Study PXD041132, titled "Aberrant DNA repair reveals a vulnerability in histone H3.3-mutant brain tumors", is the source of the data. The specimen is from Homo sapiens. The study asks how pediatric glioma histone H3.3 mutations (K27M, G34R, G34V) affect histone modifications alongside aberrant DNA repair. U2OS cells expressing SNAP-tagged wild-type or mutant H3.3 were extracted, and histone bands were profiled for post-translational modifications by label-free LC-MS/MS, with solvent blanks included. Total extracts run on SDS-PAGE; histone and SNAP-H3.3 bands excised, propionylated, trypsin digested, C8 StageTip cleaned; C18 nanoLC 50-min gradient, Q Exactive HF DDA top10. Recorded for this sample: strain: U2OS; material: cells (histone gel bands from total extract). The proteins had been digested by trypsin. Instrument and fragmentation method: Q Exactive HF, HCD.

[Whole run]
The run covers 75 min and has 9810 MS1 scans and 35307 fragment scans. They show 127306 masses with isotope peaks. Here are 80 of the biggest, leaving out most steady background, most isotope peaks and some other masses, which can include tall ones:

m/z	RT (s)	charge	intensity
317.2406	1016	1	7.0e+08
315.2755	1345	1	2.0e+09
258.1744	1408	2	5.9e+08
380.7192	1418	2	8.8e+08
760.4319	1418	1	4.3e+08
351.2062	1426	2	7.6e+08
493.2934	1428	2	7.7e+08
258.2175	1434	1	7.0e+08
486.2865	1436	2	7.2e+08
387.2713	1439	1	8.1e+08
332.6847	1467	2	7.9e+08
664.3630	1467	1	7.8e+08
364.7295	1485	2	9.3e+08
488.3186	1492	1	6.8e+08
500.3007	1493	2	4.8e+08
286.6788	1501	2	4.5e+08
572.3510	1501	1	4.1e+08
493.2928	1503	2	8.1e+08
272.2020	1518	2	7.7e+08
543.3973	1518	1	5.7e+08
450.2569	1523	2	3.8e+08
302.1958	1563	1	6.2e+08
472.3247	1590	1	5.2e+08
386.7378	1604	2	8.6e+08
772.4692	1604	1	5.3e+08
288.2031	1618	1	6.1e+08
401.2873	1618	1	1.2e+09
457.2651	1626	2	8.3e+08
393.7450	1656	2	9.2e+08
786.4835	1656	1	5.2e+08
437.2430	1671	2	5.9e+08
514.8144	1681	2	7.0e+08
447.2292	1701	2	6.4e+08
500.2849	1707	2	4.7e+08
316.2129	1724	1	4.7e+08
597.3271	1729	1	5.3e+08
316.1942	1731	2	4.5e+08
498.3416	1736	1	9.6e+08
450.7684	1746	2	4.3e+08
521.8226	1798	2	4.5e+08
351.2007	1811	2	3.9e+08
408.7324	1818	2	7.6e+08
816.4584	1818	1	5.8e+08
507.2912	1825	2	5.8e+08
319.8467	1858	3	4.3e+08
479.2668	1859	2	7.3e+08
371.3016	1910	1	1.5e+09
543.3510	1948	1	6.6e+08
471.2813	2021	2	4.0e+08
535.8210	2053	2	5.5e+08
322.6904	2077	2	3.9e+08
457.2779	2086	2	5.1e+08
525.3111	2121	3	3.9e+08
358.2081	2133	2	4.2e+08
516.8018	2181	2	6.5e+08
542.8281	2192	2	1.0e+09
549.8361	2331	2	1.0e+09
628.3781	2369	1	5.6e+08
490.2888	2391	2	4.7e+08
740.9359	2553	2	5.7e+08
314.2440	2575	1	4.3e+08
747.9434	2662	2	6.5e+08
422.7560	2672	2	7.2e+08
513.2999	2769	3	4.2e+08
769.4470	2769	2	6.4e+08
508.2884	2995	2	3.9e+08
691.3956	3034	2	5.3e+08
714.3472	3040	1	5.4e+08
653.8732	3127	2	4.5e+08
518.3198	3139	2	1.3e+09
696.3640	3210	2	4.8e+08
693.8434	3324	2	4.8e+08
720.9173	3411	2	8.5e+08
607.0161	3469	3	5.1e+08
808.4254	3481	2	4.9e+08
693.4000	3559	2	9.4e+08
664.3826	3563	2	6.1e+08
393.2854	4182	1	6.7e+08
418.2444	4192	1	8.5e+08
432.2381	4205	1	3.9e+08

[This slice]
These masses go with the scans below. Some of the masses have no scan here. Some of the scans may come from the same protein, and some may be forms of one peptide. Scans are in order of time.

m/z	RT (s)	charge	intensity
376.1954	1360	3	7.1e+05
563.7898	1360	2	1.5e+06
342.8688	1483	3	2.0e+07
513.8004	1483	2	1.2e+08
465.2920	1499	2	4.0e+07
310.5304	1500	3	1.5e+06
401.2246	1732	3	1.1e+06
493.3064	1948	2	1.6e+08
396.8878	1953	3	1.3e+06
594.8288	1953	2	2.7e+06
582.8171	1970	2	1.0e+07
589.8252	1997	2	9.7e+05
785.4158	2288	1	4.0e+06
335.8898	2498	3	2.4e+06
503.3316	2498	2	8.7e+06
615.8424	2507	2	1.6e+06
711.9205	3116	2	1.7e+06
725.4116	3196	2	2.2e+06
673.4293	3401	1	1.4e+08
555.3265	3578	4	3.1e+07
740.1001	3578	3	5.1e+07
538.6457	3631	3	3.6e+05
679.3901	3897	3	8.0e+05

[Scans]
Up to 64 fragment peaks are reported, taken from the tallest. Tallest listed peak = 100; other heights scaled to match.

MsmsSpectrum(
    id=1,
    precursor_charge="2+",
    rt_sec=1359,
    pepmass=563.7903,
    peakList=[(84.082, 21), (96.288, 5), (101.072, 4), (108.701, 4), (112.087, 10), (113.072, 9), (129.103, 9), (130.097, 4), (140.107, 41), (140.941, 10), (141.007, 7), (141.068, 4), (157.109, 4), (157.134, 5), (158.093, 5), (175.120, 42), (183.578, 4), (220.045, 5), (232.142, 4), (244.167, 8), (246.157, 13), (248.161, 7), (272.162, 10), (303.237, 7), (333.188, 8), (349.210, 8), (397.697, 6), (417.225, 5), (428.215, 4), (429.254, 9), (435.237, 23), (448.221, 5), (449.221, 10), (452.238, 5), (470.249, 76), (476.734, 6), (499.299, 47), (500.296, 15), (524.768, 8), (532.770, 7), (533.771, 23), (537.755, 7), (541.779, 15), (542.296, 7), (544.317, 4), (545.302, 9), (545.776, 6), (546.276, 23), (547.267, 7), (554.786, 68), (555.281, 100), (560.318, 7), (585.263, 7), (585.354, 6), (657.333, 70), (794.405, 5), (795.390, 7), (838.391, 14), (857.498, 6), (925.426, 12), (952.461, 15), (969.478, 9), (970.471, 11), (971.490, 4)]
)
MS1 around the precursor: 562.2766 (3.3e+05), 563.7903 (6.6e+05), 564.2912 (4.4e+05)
Best candidate: K(prop)SGGRDHTGR - probable, 85%
Protein: Large ribosomal subunit protein uL2m (MRPL2, Q5T653)
What each peak is:
R-17 immonium	112.087
y1-18	157.109
a1	157.134
y1-17	158.093
y1	175.120
y2	232.142
a2	244.167
b2	272.162
y3	333.188
b7^2	397.697
y8^2	428.215
b8^2	448.221
y4-18	452.238
y4	470.249
b9^2	476.734
b5	542.296
precursor-18^2	554.786
precursor-17^2	555.281
y5	585.263
b6	657.333
b7	794.405
y8-17	838.391
y9-17	925.426
b9	952.461

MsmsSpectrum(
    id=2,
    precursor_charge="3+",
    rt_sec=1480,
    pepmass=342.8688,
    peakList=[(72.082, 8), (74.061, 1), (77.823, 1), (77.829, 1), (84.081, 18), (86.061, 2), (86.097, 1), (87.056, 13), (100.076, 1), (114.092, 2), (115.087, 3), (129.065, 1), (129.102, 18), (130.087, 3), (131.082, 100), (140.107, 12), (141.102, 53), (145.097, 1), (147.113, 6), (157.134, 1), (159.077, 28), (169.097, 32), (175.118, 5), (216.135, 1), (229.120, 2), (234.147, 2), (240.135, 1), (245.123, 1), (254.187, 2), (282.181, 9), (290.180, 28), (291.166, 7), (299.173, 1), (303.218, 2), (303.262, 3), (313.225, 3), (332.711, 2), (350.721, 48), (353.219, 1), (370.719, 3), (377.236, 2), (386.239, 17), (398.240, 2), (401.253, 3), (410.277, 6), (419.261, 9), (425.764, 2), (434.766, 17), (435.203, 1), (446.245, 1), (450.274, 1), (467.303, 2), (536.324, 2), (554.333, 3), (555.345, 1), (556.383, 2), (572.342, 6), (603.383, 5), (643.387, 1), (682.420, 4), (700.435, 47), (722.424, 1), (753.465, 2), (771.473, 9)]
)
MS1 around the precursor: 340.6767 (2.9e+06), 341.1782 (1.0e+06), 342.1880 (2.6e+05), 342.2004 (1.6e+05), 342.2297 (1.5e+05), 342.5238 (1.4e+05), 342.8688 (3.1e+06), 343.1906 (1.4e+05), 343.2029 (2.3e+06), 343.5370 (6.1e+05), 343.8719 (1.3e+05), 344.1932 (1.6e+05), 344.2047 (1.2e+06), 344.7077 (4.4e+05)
Best candidate: SAPAPK(prop)KGSK - probable, 90%
Protein: Histone H2B type 1-D (H2BC5, P58876) (or a close relative)
What each peak is:
y1^2	74.061
K-17 immonium	84.081
y1-18	129.102
y1-17	130.087
a2	131.082
int AP-28	141.102
y1	147.113
b2	159.077
int AP	169.097
y2-18	216.135
y2	234.147
int APA	240.135
int PK(prop)-28	254.187
int PK(prop)	282.181
y8^3	290.180
y3	291.166
int K(prop)K	313.225
y6^2	350.721
int APK(prop)	353.219
y7-18^2	377.236
y7^2	386.239
y4-18	401.253
int PK(prop)K	410.277
y4	419.261
y8-18^2	425.764
y8^2	434.766
int PAPK(prop)	450.274
int PK(prop)KGS	554.333
y5	603.383
y6-18	682.420
y6	700.435
y7-18	753.465
y7	771.473

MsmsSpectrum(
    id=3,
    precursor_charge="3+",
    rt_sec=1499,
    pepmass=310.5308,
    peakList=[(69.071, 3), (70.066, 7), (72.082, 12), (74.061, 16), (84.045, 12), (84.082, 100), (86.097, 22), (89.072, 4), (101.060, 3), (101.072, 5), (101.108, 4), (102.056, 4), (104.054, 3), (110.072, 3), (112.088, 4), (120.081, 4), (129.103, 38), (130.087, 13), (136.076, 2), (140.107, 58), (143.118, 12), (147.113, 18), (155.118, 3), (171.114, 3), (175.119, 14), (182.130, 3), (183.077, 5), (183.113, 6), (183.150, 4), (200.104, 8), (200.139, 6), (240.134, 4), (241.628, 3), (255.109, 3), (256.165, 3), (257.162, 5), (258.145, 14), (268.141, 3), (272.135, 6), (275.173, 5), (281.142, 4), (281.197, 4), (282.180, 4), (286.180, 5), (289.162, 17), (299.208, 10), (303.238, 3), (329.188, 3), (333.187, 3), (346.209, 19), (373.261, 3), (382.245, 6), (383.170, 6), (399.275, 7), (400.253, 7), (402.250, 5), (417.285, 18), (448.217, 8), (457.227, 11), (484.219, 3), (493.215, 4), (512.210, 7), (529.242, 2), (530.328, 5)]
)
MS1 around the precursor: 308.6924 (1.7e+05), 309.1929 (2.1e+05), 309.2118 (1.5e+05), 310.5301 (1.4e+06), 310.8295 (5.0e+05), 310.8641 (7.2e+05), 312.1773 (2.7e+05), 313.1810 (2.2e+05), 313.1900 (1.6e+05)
Best candidate: KAVTK(prop)AQK - probable, 90%
Protein: Histone H2B type 1-D (H2BC5, P58876) (or a close relative)
What each peak is:
V immonium	72.082
y1^2	74.061
Q-17 immonium	84.045
K-17 immonium	84.082
Q immonium	101.072
a1	101.108
y1-18	129.103
y1-17	130.087
y1	147.113
b2-18	182.130
b2-17	183.113
b2	200.139
y2-18	257.162
y2-17	258.145
y2	275.173
b3-18	281.197
b3-17	282.180
b3	299.208
y3-17	329.188
y3	346.209
b4-18	382.245
b4	400.253
y4	530.328

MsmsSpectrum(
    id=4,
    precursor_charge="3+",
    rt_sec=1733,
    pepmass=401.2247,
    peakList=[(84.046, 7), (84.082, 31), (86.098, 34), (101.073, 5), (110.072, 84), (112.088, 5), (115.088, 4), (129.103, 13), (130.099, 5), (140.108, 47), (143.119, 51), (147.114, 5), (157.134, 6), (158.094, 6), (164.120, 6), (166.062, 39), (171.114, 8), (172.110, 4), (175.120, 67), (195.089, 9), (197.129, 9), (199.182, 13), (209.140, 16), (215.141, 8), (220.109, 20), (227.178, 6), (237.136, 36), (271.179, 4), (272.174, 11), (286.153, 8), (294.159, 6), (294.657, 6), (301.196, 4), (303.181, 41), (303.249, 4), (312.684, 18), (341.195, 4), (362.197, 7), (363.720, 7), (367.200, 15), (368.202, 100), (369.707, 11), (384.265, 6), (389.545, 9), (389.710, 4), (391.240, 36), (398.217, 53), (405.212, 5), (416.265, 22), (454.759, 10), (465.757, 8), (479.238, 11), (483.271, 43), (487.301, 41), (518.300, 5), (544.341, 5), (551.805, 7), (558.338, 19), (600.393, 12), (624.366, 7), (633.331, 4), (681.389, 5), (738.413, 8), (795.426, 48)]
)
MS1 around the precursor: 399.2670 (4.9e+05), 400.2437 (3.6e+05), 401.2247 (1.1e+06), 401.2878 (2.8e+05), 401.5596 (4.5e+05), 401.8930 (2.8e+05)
Best candidate: VHGIGGGHK(prop)QR - probable, 90%
Protein: Large ribosomal subunit protein uL2m (MRPL2, Q5T653)
What each peak is:
Q-17 immonium	84.046
L/I immonium	86.098
Q immonium	101.073
H immonium	110.072
R-17 immonium	112.088
int GI-28	143.119
y1-17	158.094
int GI	171.114
y1	175.120
int HG	195.089
a2	209.140
b2	237.136
y2-17	286.153
b3	294.159
y2	303.181
y4^2	312.684
y5^2	341.195
y10^3	368.202
y6^2	369.707
y7-17^2	389.710
y7^2	398.217
y8^2	454.759
y9^2	483.271
y3	487.301
y10^2	551.805
y4	624.366
y5	681.389
y6	738.413
y7	795.426

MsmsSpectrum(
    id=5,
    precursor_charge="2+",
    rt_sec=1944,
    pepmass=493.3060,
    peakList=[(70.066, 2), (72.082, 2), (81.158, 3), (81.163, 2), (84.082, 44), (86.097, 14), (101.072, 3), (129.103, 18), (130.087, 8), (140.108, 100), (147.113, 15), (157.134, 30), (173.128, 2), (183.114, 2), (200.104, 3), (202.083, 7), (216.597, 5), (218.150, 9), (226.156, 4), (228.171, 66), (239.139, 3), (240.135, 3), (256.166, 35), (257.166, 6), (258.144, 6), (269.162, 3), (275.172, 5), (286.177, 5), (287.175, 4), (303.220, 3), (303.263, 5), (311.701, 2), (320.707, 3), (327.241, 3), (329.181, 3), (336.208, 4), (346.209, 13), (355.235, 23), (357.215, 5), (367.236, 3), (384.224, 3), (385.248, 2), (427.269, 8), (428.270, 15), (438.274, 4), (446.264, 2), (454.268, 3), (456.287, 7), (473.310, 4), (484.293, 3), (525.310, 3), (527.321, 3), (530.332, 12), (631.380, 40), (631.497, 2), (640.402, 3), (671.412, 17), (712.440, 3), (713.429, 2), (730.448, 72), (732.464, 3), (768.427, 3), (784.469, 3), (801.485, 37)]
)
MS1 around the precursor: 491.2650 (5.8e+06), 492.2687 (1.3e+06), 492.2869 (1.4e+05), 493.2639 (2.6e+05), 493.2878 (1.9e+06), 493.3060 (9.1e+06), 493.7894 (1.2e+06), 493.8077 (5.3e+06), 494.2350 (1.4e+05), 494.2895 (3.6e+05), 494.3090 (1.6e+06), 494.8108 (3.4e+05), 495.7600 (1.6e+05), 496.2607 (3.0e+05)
Against scan 3, the neutral mass is about 56.03 Da heavier. Shared peaks include that scan's y1, y2, y3 and y4. Shifted by that mass: that scan's b2 to 256.166, b3 to 355.235, b4 to 456.287.
Best candidate: K(prop)AVTK(prop)AQK - probable, 85%
Protein: Histone H2B type 1-D (H2BC5, P58876) (or a close relative)
What each peak is:
V immonium	72.082
K-17 immonium	84.082
Q immonium	101.072
y1-18	129.103
y1-17	130.087
y1	147.113
a1	157.134
int AQ	200.104
a2	228.171
b2-17	239.139
b2	256.166
y2-17	258.144
y2	275.172
int TK(prop)	286.177
b5-18^2	311.701
b5^2	320.707
a3	327.241
y3-17	329.181
y3	346.209
b3	355.235
y6-17^2	357.215
int VTK(prop)-18	367.236
int K(prop)AQ	384.224
int VTK(prop)	385.248
b4-18	438.274
b4	456.287
y4	530.332
y5	631.380
b5	640.402
y6-18	712.440
y6	730.448
y7	801.485

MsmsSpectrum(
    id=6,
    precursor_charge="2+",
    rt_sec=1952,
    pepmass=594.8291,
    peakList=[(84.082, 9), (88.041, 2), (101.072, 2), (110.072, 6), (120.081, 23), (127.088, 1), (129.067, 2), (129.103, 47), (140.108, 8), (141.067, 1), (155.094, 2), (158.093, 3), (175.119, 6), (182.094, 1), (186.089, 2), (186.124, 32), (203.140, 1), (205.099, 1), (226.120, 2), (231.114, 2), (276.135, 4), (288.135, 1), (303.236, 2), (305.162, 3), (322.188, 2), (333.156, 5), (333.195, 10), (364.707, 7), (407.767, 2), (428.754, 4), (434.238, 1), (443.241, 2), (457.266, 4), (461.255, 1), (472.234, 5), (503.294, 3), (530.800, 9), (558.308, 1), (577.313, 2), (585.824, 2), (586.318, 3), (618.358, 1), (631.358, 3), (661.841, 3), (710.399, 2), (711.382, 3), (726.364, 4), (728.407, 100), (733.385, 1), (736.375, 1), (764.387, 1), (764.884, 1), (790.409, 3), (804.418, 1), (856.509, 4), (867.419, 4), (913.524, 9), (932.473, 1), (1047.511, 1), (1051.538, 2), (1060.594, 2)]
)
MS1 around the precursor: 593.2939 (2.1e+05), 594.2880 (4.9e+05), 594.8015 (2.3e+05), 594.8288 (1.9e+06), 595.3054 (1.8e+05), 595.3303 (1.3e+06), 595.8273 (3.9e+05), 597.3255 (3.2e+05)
Best candidate: GAFGKPQGTVAR - confident, 99%
Protein: Ribosomal protein uL16-like (RPL10L, Q96L21) (or a close relative)
What each peak is:
K-17 immonium	84.082
a2	101.072
F immonium	120.081
b2	129.067
y1-17	158.093
y1	175.119
int QG	186.089
int GK	186.124
int FG	205.099
int PQ	226.120
b3	276.135
a4	305.162
b4	333.156
int FGK	333.195
y7^2	364.707
y8^2	428.754
b5-18	443.241
y9^2	457.266
b5	461.255
y5	503.294
y10^2	530.800
b6	558.308
precursor-18^2	585.824
precursor-17^2	586.318
y6	631.358
y7-18	710.399
y7-17	711.382
b8-17	726.364
y7	728.407
y8	856.509
y9	913.524
y10	1060.594

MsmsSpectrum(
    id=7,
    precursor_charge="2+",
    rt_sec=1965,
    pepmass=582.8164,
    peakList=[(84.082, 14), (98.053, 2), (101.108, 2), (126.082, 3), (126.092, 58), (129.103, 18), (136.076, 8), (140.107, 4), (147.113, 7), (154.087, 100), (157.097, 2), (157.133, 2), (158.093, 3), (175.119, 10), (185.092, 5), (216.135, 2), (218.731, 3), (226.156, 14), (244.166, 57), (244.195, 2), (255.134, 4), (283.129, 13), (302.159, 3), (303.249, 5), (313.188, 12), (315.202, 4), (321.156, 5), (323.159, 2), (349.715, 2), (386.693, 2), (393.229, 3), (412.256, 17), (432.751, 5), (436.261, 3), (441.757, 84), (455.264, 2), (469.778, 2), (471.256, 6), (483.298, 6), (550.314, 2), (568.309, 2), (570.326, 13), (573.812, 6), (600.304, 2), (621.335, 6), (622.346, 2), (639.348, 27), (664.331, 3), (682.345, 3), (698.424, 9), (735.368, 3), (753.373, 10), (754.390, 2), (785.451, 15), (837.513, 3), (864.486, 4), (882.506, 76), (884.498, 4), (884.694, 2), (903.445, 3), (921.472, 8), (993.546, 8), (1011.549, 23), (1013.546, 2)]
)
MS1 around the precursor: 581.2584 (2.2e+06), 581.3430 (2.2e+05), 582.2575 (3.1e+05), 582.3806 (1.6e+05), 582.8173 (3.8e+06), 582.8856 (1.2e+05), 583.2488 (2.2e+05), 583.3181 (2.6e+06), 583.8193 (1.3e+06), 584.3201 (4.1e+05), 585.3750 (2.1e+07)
Best candidate: (ac)-PEPTKSAPAPK - confident, 99%
Protein: Histone H2B type 1-D (H2BC5, P58876)
What each peak is:
K-17 immonium	84.082
K immonium	101.108
y1-18	129.103
y1	147.113
y2-18	226.156
y2	244.166
y3	315.202
y7^2	349.715
y4	412.256
y5	483.298
y6	570.326
precursor-18^2	573.812
b6-18	664.331
b6	682.345
y7	698.424
b7-18	735.368
b7	753.373
b9	921.472

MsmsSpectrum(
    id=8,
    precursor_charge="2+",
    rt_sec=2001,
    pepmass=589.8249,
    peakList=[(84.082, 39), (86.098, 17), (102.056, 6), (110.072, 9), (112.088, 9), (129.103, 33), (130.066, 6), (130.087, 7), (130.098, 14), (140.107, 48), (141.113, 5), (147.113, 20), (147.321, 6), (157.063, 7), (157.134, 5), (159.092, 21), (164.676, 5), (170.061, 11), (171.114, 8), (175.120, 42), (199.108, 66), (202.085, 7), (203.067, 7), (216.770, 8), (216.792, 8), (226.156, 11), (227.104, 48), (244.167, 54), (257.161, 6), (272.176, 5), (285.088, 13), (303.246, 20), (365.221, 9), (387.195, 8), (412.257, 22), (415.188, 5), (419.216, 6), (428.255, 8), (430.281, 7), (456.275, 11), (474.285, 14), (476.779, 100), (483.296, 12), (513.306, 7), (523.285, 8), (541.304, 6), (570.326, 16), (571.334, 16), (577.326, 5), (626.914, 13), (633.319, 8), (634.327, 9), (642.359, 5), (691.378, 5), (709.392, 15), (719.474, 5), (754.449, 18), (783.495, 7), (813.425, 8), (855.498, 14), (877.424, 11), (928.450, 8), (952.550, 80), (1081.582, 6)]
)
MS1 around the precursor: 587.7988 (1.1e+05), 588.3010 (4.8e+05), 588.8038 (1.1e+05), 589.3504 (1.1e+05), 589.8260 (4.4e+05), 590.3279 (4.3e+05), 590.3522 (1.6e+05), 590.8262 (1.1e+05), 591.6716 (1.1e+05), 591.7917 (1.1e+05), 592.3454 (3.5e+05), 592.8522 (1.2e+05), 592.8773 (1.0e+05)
Compared with scan 7, the neutral mass is about 14.02 Da heavier. The peaks in common include that scan's y1, y2, y4, y5 and y6.
Best candidate: PEPTK(prop)SAPAPK - probable, 90%
Protein: Histone H2B type 1-D (H2BC5, P58876)
What each peak is:
K-17 immonium	84.082
E immonium	102.056
y1-18	129.103
y1-17	130.087
y1	147.113
a2	199.108
y2-18	226.156
b2	227.104
y2	244.167
y4	412.257
y8^2	428.255
y9^2	476.779
y5	483.296
y10^2	541.304
y6	570.326
y7	754.449
y8	855.498
y9	952.550

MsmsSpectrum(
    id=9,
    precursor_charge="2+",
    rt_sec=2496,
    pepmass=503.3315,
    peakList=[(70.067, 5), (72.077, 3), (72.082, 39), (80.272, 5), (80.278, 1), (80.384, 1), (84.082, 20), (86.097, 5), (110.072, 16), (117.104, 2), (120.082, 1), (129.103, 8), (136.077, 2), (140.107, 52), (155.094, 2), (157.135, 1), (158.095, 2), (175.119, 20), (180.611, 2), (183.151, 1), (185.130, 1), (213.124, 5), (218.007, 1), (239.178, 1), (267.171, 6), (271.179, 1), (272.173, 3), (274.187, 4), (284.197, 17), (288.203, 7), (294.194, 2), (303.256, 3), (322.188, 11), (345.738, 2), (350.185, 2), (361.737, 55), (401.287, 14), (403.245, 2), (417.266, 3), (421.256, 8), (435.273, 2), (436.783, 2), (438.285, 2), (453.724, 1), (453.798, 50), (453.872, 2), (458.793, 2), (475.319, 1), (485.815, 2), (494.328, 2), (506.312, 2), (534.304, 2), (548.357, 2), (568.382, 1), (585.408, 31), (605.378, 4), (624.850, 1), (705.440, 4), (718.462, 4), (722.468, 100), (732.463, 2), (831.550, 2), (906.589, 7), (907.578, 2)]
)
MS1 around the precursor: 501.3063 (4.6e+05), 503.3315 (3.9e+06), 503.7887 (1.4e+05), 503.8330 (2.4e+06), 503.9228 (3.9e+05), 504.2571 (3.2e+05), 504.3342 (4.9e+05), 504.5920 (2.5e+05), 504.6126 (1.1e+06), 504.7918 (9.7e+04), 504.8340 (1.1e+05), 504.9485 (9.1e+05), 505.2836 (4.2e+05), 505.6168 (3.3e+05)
Best candidate: VK(prop)HK(prop)LLR - probable, 90%
Protein: Succinate--CoA ligase [ADP/GDP-forming] subunit alpha, mitochondrial (SUCLG1, P53597)
What each peak is:
V immonium	72.082
L/I immonium	86.097
H immonium	110.072
y1-17	158.095
y1	175.119
b2-17	267.171
y2-17	271.179
b2	284.197
y2	288.203
int K(prop)H-28	294.194
int K(prop)H	322.188
y5^2	361.737
y3	401.287
b3-18	403.245
b3	421.256
int HK(prop)L	435.273
y6^2	453.798
precursor-18^2	494.328
int K(prop)HK(prop)	506.312
int HK(prop)LL	548.357
y4-17	568.382
y4	585.408
b4	605.378
y5-17	705.440
b5	718.462
y5	722.468
b6	831.550
y6	906.589

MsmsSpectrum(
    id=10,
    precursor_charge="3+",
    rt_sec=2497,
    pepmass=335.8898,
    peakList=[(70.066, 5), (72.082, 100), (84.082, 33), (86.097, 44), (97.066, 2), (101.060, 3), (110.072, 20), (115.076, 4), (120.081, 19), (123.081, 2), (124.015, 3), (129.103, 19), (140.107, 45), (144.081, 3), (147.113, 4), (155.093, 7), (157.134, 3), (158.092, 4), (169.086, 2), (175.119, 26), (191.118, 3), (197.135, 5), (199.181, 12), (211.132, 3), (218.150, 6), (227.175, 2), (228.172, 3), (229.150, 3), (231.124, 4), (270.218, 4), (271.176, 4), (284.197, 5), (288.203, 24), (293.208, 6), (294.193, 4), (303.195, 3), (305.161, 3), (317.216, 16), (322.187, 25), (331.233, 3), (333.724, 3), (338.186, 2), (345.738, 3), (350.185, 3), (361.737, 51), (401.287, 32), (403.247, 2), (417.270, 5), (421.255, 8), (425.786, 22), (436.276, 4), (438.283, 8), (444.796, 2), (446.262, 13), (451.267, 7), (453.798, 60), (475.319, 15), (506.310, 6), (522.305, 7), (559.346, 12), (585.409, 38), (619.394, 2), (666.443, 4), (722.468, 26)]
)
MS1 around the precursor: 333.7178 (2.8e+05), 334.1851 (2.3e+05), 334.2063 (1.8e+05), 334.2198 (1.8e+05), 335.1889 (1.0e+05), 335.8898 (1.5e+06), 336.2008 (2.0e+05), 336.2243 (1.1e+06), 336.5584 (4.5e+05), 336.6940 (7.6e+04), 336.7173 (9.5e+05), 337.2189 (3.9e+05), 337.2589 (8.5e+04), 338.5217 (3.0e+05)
Same neutral mass as scan 9, at another charge and at about the same time. Shared peaks include that scan's b3, y1, y2, y3, y4, y5, y5^2 and y6^2.
Best candidate: VK(prop)HK(prop)LLR - probable, 85%
Protein: Succinate--CoA ligase [ADP/GDP-forming] subunit alpha, mitochondrial (SUCLG1, P53597)
What each peak is:
V immonium	72.082
L/I immonium	86.097
H immonium	110.072
y1-17	158.092
y1	175.119
int LL-28	199.181
b3^2	211.132
int LL	227.175
y2-17	271.176
b2	284.197
y2	288.203
y4^2	293.208
int K(prop)H-28	294.193
b4^2	303.195
int K(prop)H	322.187
y5^2	361.737
y3	401.287
b3-18	403.247
b3	421.255
y6^2	453.798
int K(prop)HK(prop)	506.310
y4	585.409
int K(prop)HK(prop)L	619.394
y5	722.468

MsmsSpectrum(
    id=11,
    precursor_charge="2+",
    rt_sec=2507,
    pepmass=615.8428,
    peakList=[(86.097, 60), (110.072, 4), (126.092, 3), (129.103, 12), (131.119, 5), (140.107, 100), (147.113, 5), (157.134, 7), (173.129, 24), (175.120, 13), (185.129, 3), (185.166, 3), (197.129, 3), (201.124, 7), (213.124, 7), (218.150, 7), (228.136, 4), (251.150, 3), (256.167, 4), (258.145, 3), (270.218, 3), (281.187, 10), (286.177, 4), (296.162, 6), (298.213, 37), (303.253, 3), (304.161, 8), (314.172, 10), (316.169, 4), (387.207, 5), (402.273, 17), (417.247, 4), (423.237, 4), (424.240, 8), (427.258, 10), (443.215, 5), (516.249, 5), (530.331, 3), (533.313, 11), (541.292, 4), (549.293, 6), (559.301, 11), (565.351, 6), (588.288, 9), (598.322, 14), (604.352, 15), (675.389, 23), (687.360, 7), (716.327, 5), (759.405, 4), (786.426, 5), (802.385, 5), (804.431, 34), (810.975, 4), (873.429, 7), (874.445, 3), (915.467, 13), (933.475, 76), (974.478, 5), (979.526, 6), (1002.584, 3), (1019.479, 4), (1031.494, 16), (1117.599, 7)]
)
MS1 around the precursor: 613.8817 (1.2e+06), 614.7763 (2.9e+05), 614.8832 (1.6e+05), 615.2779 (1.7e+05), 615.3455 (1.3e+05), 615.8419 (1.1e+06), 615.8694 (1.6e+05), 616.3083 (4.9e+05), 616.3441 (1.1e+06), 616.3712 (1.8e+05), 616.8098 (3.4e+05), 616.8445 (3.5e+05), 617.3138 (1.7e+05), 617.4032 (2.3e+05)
Best candidate: LK(prop)EEAAMK(prop)AK - probable, 90%
Protein: Protein FAM162A (FAM162A, Q96A26)
What each peak is:
L/I immonium	86.097
y1-18	129.103
y1	147.113
y2-17	201.124
y2	218.150
int K(prop)A	256.167
a2	270.218
b2-17	281.187
b2	298.213
b5^2	314.172
int MK(prop)	316.169
int AMK(prop)	387.207
y3	402.273
b3	427.258
int K(prop)EE	443.215
y4	533.313
y9^2	559.301
y5	604.352
y6	675.389
y7-18	786.426
y7	804.431
y8-18	915.467
y8	933.475
y9	1117.599

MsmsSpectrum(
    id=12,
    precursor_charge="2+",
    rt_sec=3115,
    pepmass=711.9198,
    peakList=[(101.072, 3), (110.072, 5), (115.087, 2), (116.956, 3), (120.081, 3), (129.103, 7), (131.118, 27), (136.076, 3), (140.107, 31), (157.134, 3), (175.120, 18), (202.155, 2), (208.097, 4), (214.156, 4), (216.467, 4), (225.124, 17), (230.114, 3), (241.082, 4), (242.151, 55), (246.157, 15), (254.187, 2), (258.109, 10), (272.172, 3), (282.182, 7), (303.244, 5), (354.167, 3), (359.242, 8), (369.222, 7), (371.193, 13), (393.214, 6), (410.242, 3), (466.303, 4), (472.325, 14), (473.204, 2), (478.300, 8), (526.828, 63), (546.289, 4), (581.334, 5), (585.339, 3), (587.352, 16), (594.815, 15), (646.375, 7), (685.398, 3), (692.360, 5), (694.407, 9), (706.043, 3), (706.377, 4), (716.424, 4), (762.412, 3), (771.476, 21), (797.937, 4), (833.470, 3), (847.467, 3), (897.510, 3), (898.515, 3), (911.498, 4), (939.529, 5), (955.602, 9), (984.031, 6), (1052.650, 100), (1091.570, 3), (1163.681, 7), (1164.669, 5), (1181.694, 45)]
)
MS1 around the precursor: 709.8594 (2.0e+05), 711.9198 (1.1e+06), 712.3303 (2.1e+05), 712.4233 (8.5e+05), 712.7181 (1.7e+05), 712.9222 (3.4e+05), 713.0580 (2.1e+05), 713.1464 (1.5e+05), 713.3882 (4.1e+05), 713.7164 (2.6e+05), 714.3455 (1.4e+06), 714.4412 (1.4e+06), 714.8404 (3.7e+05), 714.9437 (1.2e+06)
Best candidate: LQEPK(prop)K(prop)DLIAR - probable, 90%
Protein: Phosphorylated adapter RNA export protein (PHAX, Q9H814)
What each peak is:
Q immonium	101.072
y1	175.120
a2	214.156
b2-17	225.124
int QE-28	230.114
b2	242.151
y2	246.157
int PK(prop)-28	254.187
int QE	258.109
int PK(prop)	282.182
b3-17	354.167
y3	359.242
b3	371.193
int PK(prop)K(prop)	466.303
y4	472.325
y7^2	478.300
y8^2	526.828
int PK(prop)K(prop)D	581.334
y5	587.352
y10-18^2	646.375
y6	771.476
y7	955.602
y8	1052.650
y9-18	1163.681
y9-17	1164.669
y9	1181.694

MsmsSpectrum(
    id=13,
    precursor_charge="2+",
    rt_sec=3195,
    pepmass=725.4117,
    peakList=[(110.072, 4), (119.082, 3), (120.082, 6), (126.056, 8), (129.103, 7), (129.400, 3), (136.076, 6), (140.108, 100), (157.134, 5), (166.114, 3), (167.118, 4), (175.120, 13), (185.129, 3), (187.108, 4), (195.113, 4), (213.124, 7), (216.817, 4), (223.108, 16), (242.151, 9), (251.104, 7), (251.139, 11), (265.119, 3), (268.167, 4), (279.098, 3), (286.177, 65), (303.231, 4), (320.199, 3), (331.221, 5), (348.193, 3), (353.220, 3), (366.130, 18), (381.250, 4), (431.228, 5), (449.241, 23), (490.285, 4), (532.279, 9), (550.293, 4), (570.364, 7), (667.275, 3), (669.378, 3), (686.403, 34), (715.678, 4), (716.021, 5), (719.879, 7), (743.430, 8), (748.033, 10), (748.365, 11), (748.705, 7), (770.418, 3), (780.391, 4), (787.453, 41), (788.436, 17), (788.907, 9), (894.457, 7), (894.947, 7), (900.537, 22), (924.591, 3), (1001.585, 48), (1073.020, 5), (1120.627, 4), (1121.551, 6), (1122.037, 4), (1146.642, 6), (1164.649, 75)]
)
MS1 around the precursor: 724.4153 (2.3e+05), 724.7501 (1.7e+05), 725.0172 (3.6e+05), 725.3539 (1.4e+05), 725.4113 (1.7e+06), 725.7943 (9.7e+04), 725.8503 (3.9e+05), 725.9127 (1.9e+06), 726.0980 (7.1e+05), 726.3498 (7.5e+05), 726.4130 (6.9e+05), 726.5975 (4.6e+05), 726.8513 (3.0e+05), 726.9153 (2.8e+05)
Best candidate: TK(prop)YTITPVK(prop)MR - probable, 90%
Protein: Large ribosomal subunit protein uL2m (MRPL2, Q5T653)
What each peak is:
Y immonium	136.076
y1	175.120
int YT	265.119
b2-18	268.167
b2	286.177
int K(prop)Y-28	320.199
int K(prop)Y	348.193
int PVK(prop)	381.250
b3-18	431.228
b3	449.241
y3	490.285
b4-18	532.279
b4	550.293
y5-17	669.378
y5	686.403
y6	787.453
y7	900.537
y8	1001.585
y9-18	1146.642
y9	1164.649

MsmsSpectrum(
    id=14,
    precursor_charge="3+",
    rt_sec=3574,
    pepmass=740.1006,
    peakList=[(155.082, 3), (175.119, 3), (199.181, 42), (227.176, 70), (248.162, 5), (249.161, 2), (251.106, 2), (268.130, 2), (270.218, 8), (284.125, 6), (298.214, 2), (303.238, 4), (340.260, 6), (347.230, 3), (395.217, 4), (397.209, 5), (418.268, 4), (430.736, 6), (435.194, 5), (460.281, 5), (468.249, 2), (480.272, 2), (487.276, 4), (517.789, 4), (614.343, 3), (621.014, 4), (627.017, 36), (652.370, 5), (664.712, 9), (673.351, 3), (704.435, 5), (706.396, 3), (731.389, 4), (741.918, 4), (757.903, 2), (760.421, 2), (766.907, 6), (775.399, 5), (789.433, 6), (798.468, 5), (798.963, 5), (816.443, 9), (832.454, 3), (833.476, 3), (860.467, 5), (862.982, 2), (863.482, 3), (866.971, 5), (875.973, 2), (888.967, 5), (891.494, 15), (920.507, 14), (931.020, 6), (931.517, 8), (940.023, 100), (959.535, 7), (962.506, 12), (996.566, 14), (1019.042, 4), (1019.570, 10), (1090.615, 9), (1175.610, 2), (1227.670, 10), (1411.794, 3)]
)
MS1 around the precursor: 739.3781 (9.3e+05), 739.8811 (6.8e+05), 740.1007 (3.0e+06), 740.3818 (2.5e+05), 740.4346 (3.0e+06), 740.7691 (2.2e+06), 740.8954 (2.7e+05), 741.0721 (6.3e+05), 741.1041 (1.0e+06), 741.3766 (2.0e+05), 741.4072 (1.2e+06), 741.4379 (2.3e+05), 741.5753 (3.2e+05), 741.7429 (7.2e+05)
Best candidate: LLLPGELAK(prop)HAVSEGTKAVTK - probable, 90%
Protein: Histone H2B type 1-D (H2BC5, P58876) (or a close relative)
What each peak is:
int PG	155.082
a2	199.181
b2	227.176
y2	248.162
int PGE	284.125
b3	340.260
y3	347.230
int LPGE	397.209
y4	418.268
int PGELA	468.249
y12^2	614.343
y18^3	627.017
int PGELAK(prop)	652.370
y19^3	664.712
y7	704.435
y13^2	706.396
y14^2	741.918
y15^2	798.468
y15^2 M+1	798.963
y8-17	816.443
y8	833.476
y16^2	862.982
y16^2 M+1	863.482
y17^2	891.494
y9	920.507
y18-18^2	931.020
y18-18^2 M+1	931.517
y18^2	940.023
y19^2	996.566
y10	1019.570
y11	1090.615
y12	1227.670
y13	1411.794

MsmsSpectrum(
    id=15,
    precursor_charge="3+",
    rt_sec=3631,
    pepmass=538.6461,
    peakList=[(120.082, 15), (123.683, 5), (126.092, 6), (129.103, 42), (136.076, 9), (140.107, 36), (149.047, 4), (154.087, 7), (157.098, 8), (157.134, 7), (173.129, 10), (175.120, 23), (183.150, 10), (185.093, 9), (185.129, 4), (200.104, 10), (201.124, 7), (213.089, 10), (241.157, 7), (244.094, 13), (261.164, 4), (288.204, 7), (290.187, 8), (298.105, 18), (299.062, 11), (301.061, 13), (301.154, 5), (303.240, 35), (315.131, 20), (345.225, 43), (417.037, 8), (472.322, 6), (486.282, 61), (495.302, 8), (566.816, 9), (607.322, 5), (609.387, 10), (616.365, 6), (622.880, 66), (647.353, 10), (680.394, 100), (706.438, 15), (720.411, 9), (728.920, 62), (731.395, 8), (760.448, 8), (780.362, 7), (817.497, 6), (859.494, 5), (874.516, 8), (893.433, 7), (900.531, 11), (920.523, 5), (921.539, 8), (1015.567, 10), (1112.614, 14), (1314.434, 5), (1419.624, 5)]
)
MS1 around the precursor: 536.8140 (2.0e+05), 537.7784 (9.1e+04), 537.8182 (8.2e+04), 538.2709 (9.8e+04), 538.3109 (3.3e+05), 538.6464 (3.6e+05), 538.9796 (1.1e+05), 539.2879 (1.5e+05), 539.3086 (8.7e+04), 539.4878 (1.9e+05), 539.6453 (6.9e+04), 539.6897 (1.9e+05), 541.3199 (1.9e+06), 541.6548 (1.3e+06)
Best candidate: GVPDAK(prop)IRIFDLGR via the M+1 peak - probable, 90%
Protein: Ribosomal protein uL16-like (RPL10L, Q96L21) (or a close relative)
What each peak is:
F immonium	120.082
a2	129.103
b2	157.098
y1	175.120
int PD-28	185.093
int PD	213.089
y3	345.225
y12^3	486.282
y8^2	495.302
y5	607.322
y10^2	622.880
y11^2	680.394
y6	720.411
y12^2	728.920

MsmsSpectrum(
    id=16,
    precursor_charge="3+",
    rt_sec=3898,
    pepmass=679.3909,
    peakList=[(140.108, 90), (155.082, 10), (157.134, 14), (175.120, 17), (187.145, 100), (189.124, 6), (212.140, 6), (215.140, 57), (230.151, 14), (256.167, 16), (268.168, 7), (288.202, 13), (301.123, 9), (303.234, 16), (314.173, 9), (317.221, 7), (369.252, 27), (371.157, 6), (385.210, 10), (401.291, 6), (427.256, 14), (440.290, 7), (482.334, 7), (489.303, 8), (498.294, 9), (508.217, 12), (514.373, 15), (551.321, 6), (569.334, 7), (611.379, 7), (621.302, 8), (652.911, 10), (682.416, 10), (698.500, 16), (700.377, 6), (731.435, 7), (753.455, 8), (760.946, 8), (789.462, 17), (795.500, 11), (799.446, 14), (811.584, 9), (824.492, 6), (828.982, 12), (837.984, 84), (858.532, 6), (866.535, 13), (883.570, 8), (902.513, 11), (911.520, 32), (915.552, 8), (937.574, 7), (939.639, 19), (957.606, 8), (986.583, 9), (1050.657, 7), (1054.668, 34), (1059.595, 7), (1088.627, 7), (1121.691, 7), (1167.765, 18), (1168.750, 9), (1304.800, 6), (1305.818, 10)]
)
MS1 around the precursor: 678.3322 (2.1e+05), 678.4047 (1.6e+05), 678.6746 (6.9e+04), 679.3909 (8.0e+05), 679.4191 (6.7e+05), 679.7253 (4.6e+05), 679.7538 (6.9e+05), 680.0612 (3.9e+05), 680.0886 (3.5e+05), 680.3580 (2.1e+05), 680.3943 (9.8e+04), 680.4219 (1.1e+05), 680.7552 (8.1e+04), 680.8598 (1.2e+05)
Best candidate: TLFPGTDHIDQLK(prop)LILR - probable, 90%
Protein: Mitogen-activated protein kinase 14 (MAPK14, Q16539)
What each peak is:
int PG	155.082
y1	175.120
a2	187.145
b2	215.140
y2	288.202
int PGTD	371.157
y3	401.291
int PGTDH	508.217
y4	514.373
int PGTDHI	621.302
y10^2	652.911
y5	698.500
y12^2	760.946
y13^2	789.462
y6	811.584
y14-18^2	828.982
y14^2	837.984
y15-18^2	902.513
y15^2	911.520
y7	939.639
y8	1054.668
y9	1167.765
y10	1304.800

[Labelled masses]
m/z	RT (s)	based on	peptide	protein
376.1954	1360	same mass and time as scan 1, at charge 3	K(prop)SGGRDHTGR	MRPL2
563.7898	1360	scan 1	K(prop)SGGRDHTGR	MRPL2
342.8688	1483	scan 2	SAPAPK(prop)KGSK	H2BC5 (or a close relative)
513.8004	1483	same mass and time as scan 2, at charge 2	SAPAPK(prop)KGSK	H2BC5 (or a close relative)
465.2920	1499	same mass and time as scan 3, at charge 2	KAVTK(prop)AQK	H2BC5 (or a close relative)
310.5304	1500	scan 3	KAVTK(prop)AQK	H2BC5 (or a close relative)
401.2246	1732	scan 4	VHGIGGGHK(prop)QR	MRPL2
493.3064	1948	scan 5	K(prop)AVTK(prop)AQK	H2BC5 (or a close relative)
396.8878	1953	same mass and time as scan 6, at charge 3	GAFGKPQGTVAR	RPL10L (or a close relative)
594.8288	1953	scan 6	GAFGKPQGTVAR	RPL10L (or a close relative)
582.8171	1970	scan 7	(ac)-PEPTKSAPAPK	H2BC5
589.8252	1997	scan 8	PEPTK(prop)SAPAPK	H2BC5
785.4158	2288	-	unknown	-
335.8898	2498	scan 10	VK(prop)HK(prop)LLR	SUCLG1
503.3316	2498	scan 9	VK(prop)HK(prop)LLR	SUCLG1
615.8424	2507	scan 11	LK(prop)EEAAMK(prop)AK	FAM162A
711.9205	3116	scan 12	LQEPK(prop)K(prop)DLIAR	PHAX
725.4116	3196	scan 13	TK(prop)YTITPVK(prop)MR	MRPL2
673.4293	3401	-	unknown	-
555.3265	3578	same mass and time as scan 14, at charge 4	LLLPGELAK(prop)HAVSEGTKAVTK	H2BC5 (or a close relative)
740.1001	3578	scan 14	LLLPGELAK(prop)HAVSEGTKAVTK	H2BC5 (or a close relative)
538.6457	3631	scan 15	GVPDAK(prop)IRIFDLGR via the M+1 peak	RPL10L (or a close relative)
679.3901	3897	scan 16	TLFPGTDHIDQLK(prop)LILR	MAPK14

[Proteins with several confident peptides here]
- Scans 1, 4 and 13: 3 peptides of Large ribosomal subunit protein uL2m (MRPL2, Q5T653). These scans cover residues 70-90 and 93-103 of its 305 residues.
- Scans 2, 3, 5, 7, 8 and 14: 4 peptides of Histone H2B type 1-D (H2BC5, P58876). These scans cover residues 2-24 and 101-121 of its 126 residues. 3 of the peptides could also come from a close relative.
- Scans 6 and 15: 2 peptides of Ribosomal protein uL16-like (RPL10L, Q96L21). These scans cover residues 25-38 and 117-128 of its 214 residues. Each could also come from a close relative.